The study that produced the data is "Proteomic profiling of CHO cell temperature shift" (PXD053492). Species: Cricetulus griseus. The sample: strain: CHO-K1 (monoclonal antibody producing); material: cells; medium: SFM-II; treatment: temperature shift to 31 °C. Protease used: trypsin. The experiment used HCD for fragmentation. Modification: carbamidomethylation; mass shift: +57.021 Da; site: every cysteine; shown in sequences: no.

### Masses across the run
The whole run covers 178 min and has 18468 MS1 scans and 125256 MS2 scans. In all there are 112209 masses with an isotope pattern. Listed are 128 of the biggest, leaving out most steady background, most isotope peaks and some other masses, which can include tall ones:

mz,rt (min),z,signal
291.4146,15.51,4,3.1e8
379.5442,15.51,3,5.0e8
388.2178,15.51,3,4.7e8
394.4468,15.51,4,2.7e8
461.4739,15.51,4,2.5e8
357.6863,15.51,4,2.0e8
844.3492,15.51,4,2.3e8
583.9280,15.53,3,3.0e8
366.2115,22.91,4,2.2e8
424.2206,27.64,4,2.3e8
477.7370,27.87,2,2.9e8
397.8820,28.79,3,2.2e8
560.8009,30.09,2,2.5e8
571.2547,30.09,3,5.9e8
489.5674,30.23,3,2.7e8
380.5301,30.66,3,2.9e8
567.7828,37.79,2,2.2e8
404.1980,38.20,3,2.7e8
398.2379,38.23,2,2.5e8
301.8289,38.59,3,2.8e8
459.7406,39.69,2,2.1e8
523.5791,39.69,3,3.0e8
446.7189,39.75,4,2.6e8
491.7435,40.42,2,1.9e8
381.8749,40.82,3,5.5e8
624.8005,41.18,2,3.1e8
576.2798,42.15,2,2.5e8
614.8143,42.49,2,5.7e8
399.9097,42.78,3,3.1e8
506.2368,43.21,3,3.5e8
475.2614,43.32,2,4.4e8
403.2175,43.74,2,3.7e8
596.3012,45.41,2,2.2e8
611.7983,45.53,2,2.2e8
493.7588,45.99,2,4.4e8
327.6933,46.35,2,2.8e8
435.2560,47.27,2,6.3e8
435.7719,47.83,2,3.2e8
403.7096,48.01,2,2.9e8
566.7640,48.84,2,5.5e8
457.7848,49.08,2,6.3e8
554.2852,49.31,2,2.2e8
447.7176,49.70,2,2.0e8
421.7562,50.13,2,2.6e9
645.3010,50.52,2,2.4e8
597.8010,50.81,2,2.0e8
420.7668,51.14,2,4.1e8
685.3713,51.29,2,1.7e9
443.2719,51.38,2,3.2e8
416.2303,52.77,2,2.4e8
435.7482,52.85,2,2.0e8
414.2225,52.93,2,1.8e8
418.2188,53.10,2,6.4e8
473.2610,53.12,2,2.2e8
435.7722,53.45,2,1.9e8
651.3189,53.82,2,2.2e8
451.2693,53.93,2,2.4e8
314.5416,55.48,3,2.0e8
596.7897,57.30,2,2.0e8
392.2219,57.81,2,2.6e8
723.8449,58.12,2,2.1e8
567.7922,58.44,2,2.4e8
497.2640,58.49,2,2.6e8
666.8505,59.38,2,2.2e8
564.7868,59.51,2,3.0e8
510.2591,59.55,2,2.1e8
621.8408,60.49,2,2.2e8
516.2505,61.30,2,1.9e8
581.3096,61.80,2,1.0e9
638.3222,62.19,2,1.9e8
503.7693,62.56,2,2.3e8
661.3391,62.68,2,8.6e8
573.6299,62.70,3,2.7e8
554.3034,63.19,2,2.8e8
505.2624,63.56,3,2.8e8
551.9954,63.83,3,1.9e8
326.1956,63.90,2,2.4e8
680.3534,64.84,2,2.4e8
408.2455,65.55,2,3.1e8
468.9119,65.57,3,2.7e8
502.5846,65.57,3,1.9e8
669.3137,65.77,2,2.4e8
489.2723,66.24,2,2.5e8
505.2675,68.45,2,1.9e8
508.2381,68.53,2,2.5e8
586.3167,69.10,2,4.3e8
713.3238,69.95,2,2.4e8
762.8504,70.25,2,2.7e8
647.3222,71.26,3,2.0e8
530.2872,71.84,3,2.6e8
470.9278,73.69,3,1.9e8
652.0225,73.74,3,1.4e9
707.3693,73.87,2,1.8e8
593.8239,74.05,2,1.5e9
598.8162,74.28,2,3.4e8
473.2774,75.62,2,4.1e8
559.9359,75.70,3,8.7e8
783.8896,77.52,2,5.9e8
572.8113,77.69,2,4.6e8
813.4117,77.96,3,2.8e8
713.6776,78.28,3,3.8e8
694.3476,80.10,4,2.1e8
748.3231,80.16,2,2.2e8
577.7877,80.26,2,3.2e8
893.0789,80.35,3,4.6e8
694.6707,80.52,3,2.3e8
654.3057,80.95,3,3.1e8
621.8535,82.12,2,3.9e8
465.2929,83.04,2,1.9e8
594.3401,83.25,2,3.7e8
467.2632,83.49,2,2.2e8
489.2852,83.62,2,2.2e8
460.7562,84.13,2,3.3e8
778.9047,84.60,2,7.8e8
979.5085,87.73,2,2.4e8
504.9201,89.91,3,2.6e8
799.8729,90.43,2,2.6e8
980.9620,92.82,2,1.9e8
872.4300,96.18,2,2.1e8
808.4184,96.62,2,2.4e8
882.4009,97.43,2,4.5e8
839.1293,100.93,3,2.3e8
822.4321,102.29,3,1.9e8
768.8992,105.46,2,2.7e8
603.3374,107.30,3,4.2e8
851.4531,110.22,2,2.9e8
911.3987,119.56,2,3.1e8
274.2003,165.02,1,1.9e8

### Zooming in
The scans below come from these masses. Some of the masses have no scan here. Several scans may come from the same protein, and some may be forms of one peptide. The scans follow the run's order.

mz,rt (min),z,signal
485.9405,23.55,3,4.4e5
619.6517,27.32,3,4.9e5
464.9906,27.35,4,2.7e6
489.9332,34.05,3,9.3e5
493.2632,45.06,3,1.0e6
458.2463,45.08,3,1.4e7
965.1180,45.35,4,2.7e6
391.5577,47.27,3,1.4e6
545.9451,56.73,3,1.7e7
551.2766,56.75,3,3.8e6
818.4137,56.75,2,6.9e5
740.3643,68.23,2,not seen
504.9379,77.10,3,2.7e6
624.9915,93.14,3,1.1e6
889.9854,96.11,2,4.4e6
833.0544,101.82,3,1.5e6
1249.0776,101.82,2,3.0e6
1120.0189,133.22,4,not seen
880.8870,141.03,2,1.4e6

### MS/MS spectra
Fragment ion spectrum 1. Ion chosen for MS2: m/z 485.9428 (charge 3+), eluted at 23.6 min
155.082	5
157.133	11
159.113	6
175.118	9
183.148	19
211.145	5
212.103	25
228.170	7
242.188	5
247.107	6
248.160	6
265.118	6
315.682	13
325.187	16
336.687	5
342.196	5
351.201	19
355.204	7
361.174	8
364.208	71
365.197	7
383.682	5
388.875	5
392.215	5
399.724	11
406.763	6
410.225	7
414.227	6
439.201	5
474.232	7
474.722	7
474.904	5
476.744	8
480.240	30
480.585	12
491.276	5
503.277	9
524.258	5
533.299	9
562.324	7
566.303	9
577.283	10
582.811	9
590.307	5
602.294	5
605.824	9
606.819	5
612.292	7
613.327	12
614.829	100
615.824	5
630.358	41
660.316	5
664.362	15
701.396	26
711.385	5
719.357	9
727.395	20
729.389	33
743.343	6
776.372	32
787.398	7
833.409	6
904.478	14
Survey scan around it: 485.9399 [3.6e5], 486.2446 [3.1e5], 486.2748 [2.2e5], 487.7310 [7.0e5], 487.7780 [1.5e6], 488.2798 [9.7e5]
Interpretation: KVPNIKGESPSATK (confidence 99%)
From: Cytoskeleton-associated protein 2 (I79_010080, G3HHJ3)
Marked peaks:
- 614.83: y12^2
- 776.37: y8
- 325.19: internal PNI
- 664.36: y13^2
- 904.48: y9
- 566.30: y11^2
- 605.82: y12-H2O^2
- 503.28: y5
- 719.36: y7
- 410.23: y12^3
- 228.17: b2
- 248.16: y2
- 211.15: b2-NH3
- 590.31: y6

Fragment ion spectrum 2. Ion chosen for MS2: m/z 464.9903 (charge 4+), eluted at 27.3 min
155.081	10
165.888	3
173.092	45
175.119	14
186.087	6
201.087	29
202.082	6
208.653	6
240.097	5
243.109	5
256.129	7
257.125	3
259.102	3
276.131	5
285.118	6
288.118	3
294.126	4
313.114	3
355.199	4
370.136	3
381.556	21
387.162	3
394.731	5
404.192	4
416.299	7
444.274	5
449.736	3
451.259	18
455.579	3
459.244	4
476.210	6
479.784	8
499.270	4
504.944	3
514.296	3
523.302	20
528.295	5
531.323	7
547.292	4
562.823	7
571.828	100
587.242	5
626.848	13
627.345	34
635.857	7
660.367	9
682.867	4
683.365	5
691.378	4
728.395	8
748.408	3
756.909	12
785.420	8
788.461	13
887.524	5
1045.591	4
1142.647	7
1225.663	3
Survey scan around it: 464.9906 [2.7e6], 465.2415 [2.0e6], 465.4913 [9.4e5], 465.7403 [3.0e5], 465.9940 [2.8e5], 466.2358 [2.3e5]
Interpretation: AESGGGQQPSAVKEDLKR (confidence 99%)
From: MICOS complex subunit MIC25 isoform X3 (Chchd6, A0A9J7GHU2)
Marked peaks:
- 571.83: y10^2
- 173.09: a2
- 627.35: y11-NH3^2
- 201.09: b2
- 381.56: y10^3
- 523.30: y9^2
- 175.12: y1
- 626.85: y11-H2O^2
- 788.46: y6
- 756.91: y14^2
- 660.37: y5
- 785.42: y15^2
- 728.40: y13^2
- 479.78: y8^2
- 1142.65: y10
- 562.82: y10-H2O^2
- 635.86: y11^2
- 531.32: y4
- 256.13: internal PSA
- 416.30: y3
- 186.09: internal GQ
- 208.65: y3^2
- 202.08: internal SGG
- 587.24: b7
- 887.52: y7
- 394.73: y6^2
- 243.11: internal GGQ
- 444.27: y7^2
- 691.38: y12-NH3^2
- 355.20: internal PSAV
- 1045.59: y9
- 504.94: y14^3
- 288.12: b3
- 514.30: y4-NH3
- 259.10: internal SGGG
- 257.13: internal QQ

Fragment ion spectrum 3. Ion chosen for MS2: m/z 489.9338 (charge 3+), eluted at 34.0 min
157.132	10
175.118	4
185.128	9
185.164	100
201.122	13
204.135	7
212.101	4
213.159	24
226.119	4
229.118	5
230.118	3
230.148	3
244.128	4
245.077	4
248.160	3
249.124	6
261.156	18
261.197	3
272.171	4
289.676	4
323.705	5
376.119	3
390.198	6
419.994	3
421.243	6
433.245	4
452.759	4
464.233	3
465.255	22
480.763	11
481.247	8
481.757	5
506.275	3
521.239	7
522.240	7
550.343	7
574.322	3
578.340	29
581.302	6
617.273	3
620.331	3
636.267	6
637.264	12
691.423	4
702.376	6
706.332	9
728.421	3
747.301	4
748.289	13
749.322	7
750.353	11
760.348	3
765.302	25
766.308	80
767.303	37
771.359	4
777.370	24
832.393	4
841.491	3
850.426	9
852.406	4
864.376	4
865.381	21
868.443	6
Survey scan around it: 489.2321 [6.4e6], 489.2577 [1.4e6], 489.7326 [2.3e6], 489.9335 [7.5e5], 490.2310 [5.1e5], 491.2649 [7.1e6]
Interpretation: RPPNLIANQSETK (confidence 99%)
From: Cytoskeleton-associated protein 2 (I79_010080, G3HHJ3)
Marked peaks:
- 578.34: b5
- 777.37: y7
- 465.26: b4
- 706.33: y6
- 550.34: a5
- 691.42: b6
- 289.68: b5^2
- 760.35: y7-NH3
- 464.23: y4
- 230.15: y2-H2O
- 248.16: y2

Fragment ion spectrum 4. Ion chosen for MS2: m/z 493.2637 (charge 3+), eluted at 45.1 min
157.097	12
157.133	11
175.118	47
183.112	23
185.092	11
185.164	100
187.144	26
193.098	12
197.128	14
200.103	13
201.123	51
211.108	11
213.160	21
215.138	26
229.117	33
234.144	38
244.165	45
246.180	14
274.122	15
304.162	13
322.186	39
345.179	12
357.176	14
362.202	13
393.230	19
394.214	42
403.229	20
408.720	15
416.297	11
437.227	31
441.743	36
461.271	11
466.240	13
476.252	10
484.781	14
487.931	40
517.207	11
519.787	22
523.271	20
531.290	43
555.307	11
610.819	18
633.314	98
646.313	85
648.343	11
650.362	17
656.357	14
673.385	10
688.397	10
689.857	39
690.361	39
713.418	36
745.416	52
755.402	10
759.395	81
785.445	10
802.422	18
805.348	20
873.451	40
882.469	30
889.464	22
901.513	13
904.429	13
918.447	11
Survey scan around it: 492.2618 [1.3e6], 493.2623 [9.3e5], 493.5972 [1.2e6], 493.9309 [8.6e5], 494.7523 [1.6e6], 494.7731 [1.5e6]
Interpretation: VLGYYHGQVVQSK (confidence 99%)
From: Cytoskeleton-associated protein 2 (I79_010080, G3HHJ3)
Marked peaks:
- 185.16: a2
- 633.31: y11^2
- 745.42: y7
- 690.36: y12^2 M+1
- 689.86: y12^2
- 234.14: y2
- 441.74: y8^2
- 882.47: y8
- 213.16: b2
- 523.27: y9^2
- 362.20: y3
- 345.18: y3-NH3
- 461.27: y4
- 918.45: b8
- 688.40: y6

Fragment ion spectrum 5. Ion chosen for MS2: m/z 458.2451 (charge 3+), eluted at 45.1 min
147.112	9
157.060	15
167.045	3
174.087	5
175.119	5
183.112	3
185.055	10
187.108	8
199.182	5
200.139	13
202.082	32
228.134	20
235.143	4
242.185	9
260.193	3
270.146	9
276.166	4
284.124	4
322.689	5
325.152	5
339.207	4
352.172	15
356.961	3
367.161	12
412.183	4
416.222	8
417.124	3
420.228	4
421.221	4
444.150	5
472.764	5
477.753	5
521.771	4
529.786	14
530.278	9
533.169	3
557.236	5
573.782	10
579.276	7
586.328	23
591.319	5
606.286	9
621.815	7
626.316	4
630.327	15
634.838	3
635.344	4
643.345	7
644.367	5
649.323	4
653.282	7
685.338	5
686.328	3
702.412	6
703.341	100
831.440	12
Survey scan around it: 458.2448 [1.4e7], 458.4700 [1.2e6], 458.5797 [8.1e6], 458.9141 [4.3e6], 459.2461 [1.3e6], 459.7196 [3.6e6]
Interpretation: SNLNLKPGECLK (confidence 99%)
From: Galectin-1 (LGALS1, P48538)
Marked peaks:
- 703.34: y6
- 202.08: b2
- 586.33: y10^2
- 228.13: internal NL
- 352.17: y6^2
- 529.79: y9^2
- 200.14: internal NL-CO
- 831.44: y7
- 185.06: b2-NH3
- 606.29: y5
- 242.19: y2-H2O
- 147.11: y1
- 416.22: y7^2
- 643.35: y11^2
- 685.34: y6-H2O
- 444.15: internal PGEC
- 557.24: internal PGECL
- 472.76: y8^2
- 174.09: a2
- 412.18: b4-NH3
- 635.34: y11-NH3^2 M+1
- 420.23: y3
- 284.12: internal PGE
- 634.84: y11-NH3^2
- 260.19: y2

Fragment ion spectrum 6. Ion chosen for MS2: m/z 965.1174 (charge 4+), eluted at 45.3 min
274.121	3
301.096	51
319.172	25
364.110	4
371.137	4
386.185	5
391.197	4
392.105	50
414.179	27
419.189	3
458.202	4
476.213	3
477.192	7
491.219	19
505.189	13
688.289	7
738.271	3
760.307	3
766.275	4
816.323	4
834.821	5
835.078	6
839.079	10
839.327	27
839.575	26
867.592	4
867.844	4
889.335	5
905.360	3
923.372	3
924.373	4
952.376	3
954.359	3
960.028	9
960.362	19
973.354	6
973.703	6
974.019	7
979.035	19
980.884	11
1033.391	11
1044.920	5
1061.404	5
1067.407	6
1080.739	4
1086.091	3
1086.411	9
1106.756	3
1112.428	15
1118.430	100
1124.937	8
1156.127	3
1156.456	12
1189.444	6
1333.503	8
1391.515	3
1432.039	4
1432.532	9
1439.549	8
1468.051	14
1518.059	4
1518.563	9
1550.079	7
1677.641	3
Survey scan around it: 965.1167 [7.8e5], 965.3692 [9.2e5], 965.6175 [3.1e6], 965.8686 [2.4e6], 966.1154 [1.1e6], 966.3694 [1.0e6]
Interpretation: ACCLPGTYGPDCQECQGGSQRPCSGNGHCDGDGSR (confidence 99%)
From: Protein disulfide isomerase CRELD2 (CRELD2, Q60438)
Marked peaks:
- 1118.43: y31^3
- 392.11: b3
- 319.17: y3
- 491.22: y5
- 979.04: y27^3
- 960.36: y9
- 1468.05: y27^2
- 505.19: b4
- 1033.39: y28^3
- 980.88: y19^2
- 960.03: y26^3
- 1439.55: y26^2
- 1124.94: y21^2
- 1333.50: y24^2
- 477.19: a4
- 1189.44: y22^2
- 1044.92: y20^2
- 889.34: y24^3
- 766.28: y7
- 364.11: a3
- 924.37: b8 M+1
- 816.32: y15^2
- 923.37: b8
- 274.12: internal CL
- 952.38: y18^2
- 738.27: y14^2
- 760.31: b7
- 1086.09: y30^3
- 476.21: internal PGTYG
- 419.19: internal PGTY
- 1156.13: y32^3
- 905.36: b8-H2O

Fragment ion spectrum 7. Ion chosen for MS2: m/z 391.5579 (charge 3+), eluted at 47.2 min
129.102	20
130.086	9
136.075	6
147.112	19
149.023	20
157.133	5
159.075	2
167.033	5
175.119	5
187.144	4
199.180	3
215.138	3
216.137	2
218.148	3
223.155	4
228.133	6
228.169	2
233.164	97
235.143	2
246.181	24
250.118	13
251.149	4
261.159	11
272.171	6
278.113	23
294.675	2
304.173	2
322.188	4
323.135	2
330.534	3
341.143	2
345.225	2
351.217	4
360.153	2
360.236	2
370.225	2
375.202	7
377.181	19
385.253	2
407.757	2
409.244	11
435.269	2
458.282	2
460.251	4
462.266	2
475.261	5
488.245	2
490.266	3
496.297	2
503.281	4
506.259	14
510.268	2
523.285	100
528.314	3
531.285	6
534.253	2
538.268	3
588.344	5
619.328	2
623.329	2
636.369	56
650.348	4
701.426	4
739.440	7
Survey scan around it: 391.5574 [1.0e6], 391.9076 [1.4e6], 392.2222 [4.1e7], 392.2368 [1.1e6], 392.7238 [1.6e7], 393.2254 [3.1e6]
Interpretation: EGATILLDGRK (confidence 90%)
From: Methylmalonate-semialdehyde/malonate-semialdehyde dehydrogenase [acylating], mitochondrial (Aldh6a1, A0A8C2N1P2)
Marked peaks:
- 129.10: y1-H2O
- 147.11: y1
- 130.09: y1-NH3
- 588.34: y5
- 475.26: y4
- 701.43: y6
- 351.22: y6^2
- 341.14: b4-H2O
- 360.24: y3
- 159.08: a2
- 458.28: y8^2
- 294.68: y5^2
- 407.76: y7^2
Probably mixed in: SKGAIAIADAVR, 3+, precursor 391.23. Ions: y1 175.12, y3 345.23, y4 460.25, b6 528.31, y5 531.29

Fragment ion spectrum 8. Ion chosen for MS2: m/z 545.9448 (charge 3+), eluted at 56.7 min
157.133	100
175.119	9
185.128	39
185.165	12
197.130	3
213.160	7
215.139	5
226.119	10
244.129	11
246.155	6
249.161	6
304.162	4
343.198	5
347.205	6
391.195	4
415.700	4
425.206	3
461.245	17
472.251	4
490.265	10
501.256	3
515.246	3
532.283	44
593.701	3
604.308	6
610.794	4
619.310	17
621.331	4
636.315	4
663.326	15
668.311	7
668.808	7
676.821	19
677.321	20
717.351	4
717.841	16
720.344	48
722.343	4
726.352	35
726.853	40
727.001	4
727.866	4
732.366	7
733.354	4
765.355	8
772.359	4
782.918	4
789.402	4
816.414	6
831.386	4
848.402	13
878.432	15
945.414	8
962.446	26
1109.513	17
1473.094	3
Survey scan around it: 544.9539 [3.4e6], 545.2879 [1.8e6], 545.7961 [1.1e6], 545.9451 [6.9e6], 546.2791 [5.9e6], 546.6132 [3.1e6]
Interpretation: ALVDKFNQGMANTAR (confidence 99%)
From: Protein disulfide isomerase CRELD2 (CRELD2, Q60438)
Marked peaks:
- 157.13: a2
- 720.34: y7
- 532.28: y5
- 726.85: y13^2 M+1
- 185.13: b2
- 726.35: y13^2
- 962.45: y9
- 677.32: y12^2 M+1
- 676.82: y12^2
- 619.31: y11^2
- 461.25: y4
- 1109.51: y10
- 717.84: y13-NH3^2
- 663.33: y6
- 848.40: y8
- 185.17: internal LV-CO
- 244.13: internal DK
- 490.27: internal VDKF
- 175.12: y1
- 945.41: y9-NH3
- 668.81: y12-NH3^2 M+1
- 668.31: y12-NH3^2
- 213.16: internal LV
- 246.16: y2
- 347.21: y3
- 343.20: internal VDK
- 636.32: b12-H2O^2
- 415.70: y8-H2O^2
- 717.35: y13-H2O^2
- 391.20: internal DKF
- 610.79: y11-NH3^2

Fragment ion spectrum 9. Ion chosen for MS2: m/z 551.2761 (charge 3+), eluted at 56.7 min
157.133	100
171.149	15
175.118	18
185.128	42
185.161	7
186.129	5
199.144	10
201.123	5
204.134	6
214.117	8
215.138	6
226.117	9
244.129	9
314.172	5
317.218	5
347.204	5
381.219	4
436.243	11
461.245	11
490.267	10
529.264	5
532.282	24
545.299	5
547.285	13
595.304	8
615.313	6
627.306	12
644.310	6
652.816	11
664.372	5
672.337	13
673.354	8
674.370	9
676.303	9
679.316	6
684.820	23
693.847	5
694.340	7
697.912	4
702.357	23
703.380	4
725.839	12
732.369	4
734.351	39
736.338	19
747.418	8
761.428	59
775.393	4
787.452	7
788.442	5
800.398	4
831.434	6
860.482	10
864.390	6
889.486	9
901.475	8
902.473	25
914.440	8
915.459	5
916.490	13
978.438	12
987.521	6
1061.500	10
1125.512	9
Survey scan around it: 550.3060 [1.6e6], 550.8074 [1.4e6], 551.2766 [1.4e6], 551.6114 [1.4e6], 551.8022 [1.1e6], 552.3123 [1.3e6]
Compared with scan 8, this peptide measures about 15.99 Da heavier. Shared peaks include that scan's b2, y1, y3, y4 and y5. Moved by the same mass: that scan's y6 to 679.32, y7 to 736.34, y8 to 864.39, y9 to 978.44, y10 to 1125.51.
Interpretation: ALVDKFNQGM[Oxidation]ANTAR (confidence 99%)
From: Protein disulfide isomerase CRELD2 (CRELD2, Q60438)
Marked peaks:
- 157.13: a2
- 185.13: b2
- 734.35: y13^2
- 532.28: y5
- 702.36: y13-CH4SO^2
- 684.82: y12^2
- 736.34: y7
- 175.12: y1
- 672.34: y7-CH4SO
- 916.49: b8
- 725.84: y13-NH3^2
- 627.31: y11^2
- 978.44: y9
- 461.25: y4
- 652.82: y12-CH4SO^2
- 490.27: internal VDKF
- 244.13: internal DK
- 1125.51: y10
- 676.30: y12-NH3^2
- 914.44: y9-CH4SO
- 595.30: y11-CH4SO^2
- 864.39: y8
- 679.32: y6
- 644.31: b12-H2O^2
- 347.20: y3
- 800.40: y8-CH4SO

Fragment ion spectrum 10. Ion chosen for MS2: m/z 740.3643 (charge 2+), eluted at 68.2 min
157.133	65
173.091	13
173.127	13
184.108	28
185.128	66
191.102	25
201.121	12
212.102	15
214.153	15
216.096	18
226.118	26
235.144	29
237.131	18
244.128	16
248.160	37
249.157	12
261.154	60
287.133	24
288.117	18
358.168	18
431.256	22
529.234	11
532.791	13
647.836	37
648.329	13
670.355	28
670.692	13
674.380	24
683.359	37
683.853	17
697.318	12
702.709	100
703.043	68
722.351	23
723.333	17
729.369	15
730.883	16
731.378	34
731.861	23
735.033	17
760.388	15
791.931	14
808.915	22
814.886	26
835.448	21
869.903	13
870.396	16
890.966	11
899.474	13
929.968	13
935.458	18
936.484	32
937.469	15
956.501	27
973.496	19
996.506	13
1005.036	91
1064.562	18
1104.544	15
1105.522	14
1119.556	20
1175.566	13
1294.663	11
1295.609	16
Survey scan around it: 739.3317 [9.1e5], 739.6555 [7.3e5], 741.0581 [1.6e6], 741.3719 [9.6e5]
Interpretation: ALVDKFNQGMANTA (confidence 80%)
From: Protein disulfide isomerase CRELD2 (CRELD2, Q60438), if the peptide is right
Marked peaks:
- 185.13: b2
- 157.13: a2
- 956.50: b9-NH3
- 191.10: y2
- 674.38: b6
- 287.13: y3-H2O
- 731.86: prec-NH3^2
- 973.50: b9
- 358.17: y4-H2O
- 288.12: y3-NH3
- 1295.61: y12
- 1104.54: b10
- 1175.57: b11
- 173.09: y2-H2O
- 899.47: b8-NH3

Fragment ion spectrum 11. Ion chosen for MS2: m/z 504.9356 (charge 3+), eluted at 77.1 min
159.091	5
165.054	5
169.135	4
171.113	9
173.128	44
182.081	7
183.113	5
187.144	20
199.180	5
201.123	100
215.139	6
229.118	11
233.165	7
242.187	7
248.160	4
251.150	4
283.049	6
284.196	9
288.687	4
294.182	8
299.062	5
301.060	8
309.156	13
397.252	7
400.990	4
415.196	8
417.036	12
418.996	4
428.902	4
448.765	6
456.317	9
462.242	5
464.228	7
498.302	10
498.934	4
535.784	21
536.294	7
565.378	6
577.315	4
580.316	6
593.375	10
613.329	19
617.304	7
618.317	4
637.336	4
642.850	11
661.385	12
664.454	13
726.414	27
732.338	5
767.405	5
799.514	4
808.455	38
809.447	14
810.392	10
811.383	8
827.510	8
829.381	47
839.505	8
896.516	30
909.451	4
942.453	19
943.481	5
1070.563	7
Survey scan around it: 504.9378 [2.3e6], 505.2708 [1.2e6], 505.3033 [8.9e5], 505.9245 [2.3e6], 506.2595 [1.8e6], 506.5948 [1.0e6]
Interpretation: DLTIKLPDGHEFK (confidence 99%)
From: Galectin-1 (LGALS1, P48538)
Marked peaks:
- 201.12: a2
- 829.38: y7
- 896.52: b8
- 535.78: y9^2
- 187.14: internal LT-CO
- 309.16: y5^2
- 642.85: y11^2
- 229.12: b2
- 456.32: internal LTIK
- 415.20: y7^2
- 811.38: y7-H2O
- 294.18: y2
- 1070.56: y9
- 242.19: internal IK
- 617.30: y5
- 215.14: internal LT
- 732.34: y6
- 428.90: y11^3
- 498.93: prec-H2O^3

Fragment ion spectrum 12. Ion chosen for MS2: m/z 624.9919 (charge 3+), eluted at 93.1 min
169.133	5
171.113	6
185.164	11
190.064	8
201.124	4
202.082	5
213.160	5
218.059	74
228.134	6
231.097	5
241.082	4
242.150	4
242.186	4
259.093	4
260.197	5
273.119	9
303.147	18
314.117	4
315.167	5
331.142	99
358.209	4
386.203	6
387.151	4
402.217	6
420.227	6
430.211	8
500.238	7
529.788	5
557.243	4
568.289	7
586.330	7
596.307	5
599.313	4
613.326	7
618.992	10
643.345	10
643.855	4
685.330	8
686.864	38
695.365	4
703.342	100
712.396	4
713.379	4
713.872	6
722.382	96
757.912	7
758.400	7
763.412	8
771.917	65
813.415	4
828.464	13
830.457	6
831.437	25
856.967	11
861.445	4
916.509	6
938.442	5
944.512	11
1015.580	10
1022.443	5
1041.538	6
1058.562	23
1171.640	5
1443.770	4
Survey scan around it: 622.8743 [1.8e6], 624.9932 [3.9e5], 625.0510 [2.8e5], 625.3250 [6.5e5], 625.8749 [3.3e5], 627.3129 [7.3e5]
Compared with scan 5, this peptide measures about 500.24 Da heavier. The peaks in common include that scan's y2, y3, y6, y7, y9^2, y10^2 and y11^2.
Interpretation: CGLVASNLNLKPGECLK (confidence 99%)
From: Galectin-1 (LGALS1, P48538)
Marked peaks:
- 703.34: y6
- 331.14: b3
- 722.38: y13^2
- 218.06: b2
- 771.92: y14^2
- 686.86: y12^2
- 831.44: y7
- 1058.56: y9
- 303.15: a3
- 828.46: y15^2
- 185.16: internal LV-CO
- 944.51: y8
- 856.97: y16^2
- 643.35: y11^2
- 618.99: prec-H2O^3
- 273.12: internal ASN
- 190.06: a2
- 763.41: y14-NH3^2
- 685.33: y6-H2O
- 430.21: b4
- 586.33: y10^2
- 386.20: internal ASNL
- 713.87: y13-NH3^2
- 1041.54: y9-NH3
- 402.22: y3-H2O
- 420.23: y3
- 171.11: internal GL
- 228.13: internal NL
- 529.79: y9^2
- 213.16: internal LV
- 202.08: internal SN
- 260.20: y2
- 1171.64: y10
- 315.17: internal SNL
- 713.38: y13-H2O^2
- 242.19: y2-H2O
- 1443.77: y13

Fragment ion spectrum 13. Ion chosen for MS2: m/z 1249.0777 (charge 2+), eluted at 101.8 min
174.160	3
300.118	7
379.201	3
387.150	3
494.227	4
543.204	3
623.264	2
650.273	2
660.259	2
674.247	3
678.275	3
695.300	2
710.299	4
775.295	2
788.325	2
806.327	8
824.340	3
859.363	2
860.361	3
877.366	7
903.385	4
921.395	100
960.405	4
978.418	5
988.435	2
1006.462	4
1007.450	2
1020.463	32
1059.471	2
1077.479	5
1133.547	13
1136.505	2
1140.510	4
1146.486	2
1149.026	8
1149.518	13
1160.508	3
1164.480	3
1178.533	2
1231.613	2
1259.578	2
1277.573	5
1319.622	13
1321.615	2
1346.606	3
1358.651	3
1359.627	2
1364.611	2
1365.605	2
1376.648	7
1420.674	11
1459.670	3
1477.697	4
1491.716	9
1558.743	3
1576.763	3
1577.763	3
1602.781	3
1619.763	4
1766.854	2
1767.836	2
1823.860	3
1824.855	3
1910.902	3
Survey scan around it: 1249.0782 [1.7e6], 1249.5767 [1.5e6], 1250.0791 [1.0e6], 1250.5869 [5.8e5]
Interpretation: VTPSDSSGFQATWIVPNSEDMTK (confidence 99%)
From: Placenta-expressed transcript 1 protein (A0A3L7HSH0)
Marked peaks:
- 921.40: y8
- 1020.46: y9
- 1149.52: y21^2 M+1
- 1319.62: y11
- 1133.55: y10
- 1420.67: y12
- 1491.72: y13
- 1149.03: y21^2
- 806.33: y7-H2O
- 300.12: internal PSD
- 1077.48: b11
- 1477.70: b14
- 1619.76: y14
- 1006.46: b10
- 903.39: y8-H2O
- 494.23: y4
- 710.30: y6
- 1140.51: y21-NH3^2
- 543.20: internal PNSED
- 1824.86: y16 M+1
- 1577.76: b15 M+1
- 1558.74: b15-H2O
- 1459.67: b14-H2O
- 387.15: internal PSDS
- 824.34: y7
- 1576.76: b15
- 1346.61: b13-H2O
- 1160.51: b12-H2O
- 1823.86: y16
- 379.20: y3
- 1910.90: y17
- 674.25: internal PNSEDM
- 1766.85: y15
- 1178.53: b12
- 988.44: b10-H2O
- 1059.47: b11-H2O
- 623.26: y5
- 1365.61: b13 M+1
- 1364.61: b13

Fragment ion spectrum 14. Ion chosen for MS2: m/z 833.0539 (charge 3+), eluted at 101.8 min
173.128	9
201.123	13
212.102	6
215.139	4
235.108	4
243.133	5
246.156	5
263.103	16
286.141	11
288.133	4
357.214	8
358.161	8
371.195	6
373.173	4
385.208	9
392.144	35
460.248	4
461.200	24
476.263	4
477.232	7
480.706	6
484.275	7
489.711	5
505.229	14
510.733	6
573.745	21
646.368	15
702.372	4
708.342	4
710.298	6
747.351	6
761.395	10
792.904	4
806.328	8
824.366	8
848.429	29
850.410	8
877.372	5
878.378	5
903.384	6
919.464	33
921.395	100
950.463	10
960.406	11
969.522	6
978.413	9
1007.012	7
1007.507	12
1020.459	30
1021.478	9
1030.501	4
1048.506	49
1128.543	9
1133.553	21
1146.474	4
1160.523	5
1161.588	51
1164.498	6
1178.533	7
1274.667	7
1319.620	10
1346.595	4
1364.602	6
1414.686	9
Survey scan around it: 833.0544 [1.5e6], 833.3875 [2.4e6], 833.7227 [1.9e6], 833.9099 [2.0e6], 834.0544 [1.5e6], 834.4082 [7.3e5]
Same neutral mass as scan 13, in a different charge state and at about the same time. Shared peaks include that scan's b12, b13, y6, y8, y9, y10 and y11.
Interpretation: VTPSDSSGFQATWIVPNSEDMTK (confidence 90%)
From: Placenta-expressed transcript 1 protein (A0A3L7HSH0)
Marked peaks:
- 921.40: y8
- 1020.46: y9
- 461.20: y8^2
- 1133.55: y10
- 201.12: b2
- 286.14: internal TPS
- 1319.62: y11
- 173.13: a2
- 385.21: b4
- 357.21: a4
- 806.33: y7-H2O
- 1178.53: b12
- 710.30: y6
- 903.38: y8-H2O
- 1364.60: b13
- 510.73: y9^2
- 878.38: b9
- 1160.52: b12-H2O
- 1346.60: b13-H2O
Probably mixed in: FDEILEASDGIMVAR, 2+, precursor 833.40. Ions: y2 246.16, b2 263.10, b3 392.14, y4 476.26, b4 505.23, y6 646.37, b6 747.35, y7 761.40, y8 848.43, y9 919.46, y10 1048.51, y11 1161.59, y12 1274.67

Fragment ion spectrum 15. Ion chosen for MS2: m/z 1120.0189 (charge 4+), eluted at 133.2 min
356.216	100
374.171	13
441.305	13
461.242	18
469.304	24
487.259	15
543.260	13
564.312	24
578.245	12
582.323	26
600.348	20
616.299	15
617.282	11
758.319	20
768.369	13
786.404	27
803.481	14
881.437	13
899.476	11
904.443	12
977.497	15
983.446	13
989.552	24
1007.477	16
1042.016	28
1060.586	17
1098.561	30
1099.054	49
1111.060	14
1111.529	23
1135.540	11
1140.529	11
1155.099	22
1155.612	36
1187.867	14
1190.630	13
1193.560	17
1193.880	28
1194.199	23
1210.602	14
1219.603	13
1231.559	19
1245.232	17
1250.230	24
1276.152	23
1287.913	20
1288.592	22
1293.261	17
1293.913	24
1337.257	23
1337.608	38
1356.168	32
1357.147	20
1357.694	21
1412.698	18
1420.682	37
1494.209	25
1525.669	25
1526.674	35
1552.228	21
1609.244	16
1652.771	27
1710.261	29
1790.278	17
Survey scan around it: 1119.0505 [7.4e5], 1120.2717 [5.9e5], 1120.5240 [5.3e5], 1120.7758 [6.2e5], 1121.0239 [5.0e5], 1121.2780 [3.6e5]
Interpretation: LLEIMEGLCDSNDFECNQLLEQHEEQLEAWWQTLKK (confidence 90%)
From: Protein disulfide isomerase CRELD2 (CRELD2, Q60438)
Marked peaks:
- 356.22: b3
- 1099.05: y17^2 M+1
- 1420.68: y22^2
- 1356.17: y21^2
- 1098.56: y17^2
- 1042.02: y16^2
- 786.40: b7
- 582.32: b5-H2O
- 1494.21: y23^2
- 469.30: b4
- 989.55: y7
- 1250.23: y30^3
- 1276.15: y20^2
- 1155.10: y18^2
- 600.35: b5
- 1060.59: y8
- 1293.26: y31^3
- 1193.56: y28^3
- 977.50: y15^2
- 487.26: internal LEIM
- 803.48: y6
- 1210.60: y19-NH3^2
- 441.31: a4
- 904.44: y21^3
- 899.48: b8

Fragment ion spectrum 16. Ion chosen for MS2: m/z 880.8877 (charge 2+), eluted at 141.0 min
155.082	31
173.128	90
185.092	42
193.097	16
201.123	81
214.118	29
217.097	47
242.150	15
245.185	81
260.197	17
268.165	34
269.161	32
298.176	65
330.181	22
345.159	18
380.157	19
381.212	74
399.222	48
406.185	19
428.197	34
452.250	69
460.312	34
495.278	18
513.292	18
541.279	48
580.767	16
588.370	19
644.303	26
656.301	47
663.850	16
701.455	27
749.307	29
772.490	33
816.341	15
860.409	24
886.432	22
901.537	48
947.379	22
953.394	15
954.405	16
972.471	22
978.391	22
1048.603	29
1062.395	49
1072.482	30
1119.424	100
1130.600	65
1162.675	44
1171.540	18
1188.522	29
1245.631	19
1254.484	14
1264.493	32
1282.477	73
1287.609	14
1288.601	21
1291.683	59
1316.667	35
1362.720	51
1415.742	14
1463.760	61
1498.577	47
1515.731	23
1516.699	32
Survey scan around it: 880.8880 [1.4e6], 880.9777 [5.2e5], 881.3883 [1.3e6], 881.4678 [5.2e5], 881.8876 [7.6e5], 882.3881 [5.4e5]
Interpretation: GPLCIDCMDGYFSLL (confidence 98%)
From: Protein disulfide isomerase CRELD2 (CRELD2, Q60438)
Marked peaks:
- 1119.42: b10
- 245.19: y2
- 1282.48: b11
- 1062.40: b9
- 541.28: b5
- 1498.58: b13-H2O
- 656.30: b6
- 268.17: b3
- 428.20: b4
- 1264.49: b11-H2O
- 155.08: b2
- 947.38: b8
- 816.34: b7
- 1254.48: a11

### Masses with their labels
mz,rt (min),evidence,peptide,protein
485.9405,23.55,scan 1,KVPNIKGESPSATK,Cytoskeleton-associated protein 2 (G3HHJ3)
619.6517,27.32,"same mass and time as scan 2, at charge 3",AESGGGQQPSAVKEDLKR,Chchd6
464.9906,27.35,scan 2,AESGGGQQPSAVKEDLKR,Chchd6
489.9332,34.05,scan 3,RPPNLIANQSETK,Cytoskeleton-associated protein 2 (G3HHJ3)
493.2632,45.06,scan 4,VLGYYHGQVVQSK,Cytoskeleton-associated protein 2 (G3HHJ3)
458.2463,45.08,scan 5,SNLNLKPGECLK,LGALS1
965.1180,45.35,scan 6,ACCLPGTYGPDCQECQGGSQRPCSGNGHCDGDGSR,CRELD2
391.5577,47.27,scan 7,EGATILLDGRK,Aldh6a1
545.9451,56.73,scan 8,ALVDKFNQGMANTAR,CRELD2
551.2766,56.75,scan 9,ALVDKFNQGM[Oxidation]ANTAR,CRELD2
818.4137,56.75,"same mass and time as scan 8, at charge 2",ALVDKFNQGMANTAR,CRELD2
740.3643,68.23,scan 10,ALVDKFNQGMANTA (uncertain),"CRELD2, if the peptide is right"
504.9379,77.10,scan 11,DLTIKLPDGHEFK,LGALS1
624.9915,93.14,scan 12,CGLVASNLNLKPGECLK,LGALS1
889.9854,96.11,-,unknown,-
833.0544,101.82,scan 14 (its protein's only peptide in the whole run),VTPSDSSGFQATWIVPNSEDMTK,Placenta-expressed transcript 1 protein (A0A3L7HSH0) (rests on one peptide)
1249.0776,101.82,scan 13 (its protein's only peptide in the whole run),VTPSDSSGFQATWIVPNSEDMTK,Placenta-expressed transcript 1 protein (A0A3L7HSH0) (rests on one peptide)
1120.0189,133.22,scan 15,LLEIMEGLCDSNDFECNQLLEQHEEQLEAWWQTLKK,CRELD2
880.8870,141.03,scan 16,GPLCIDCMDGYFSLL,CRELD2

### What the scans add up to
- Scans 1, 3 and 4: 3 peptides of Cytoskeleton-associated protein 2 (I79_010080, G3HHJ3). These scans cover residues 171-183, 189-202 and 363-375 of its 661 residues.
- Scans 5, 11 and 12: 3 peptides of Galectin-1 (LGALS1, P48538). These scans cover residues 3-19 and 96-108 of its 135 residues.
- Scans 6, 8, 9, 15 and 16: 4 peptides of Protein disulfide isomerase CRELD2 (CRELD2, Q60438). These scans cover residues 35-49, 74-109, 125-159 and 173-187 of its 348 residues. Scan 10 may belong here too.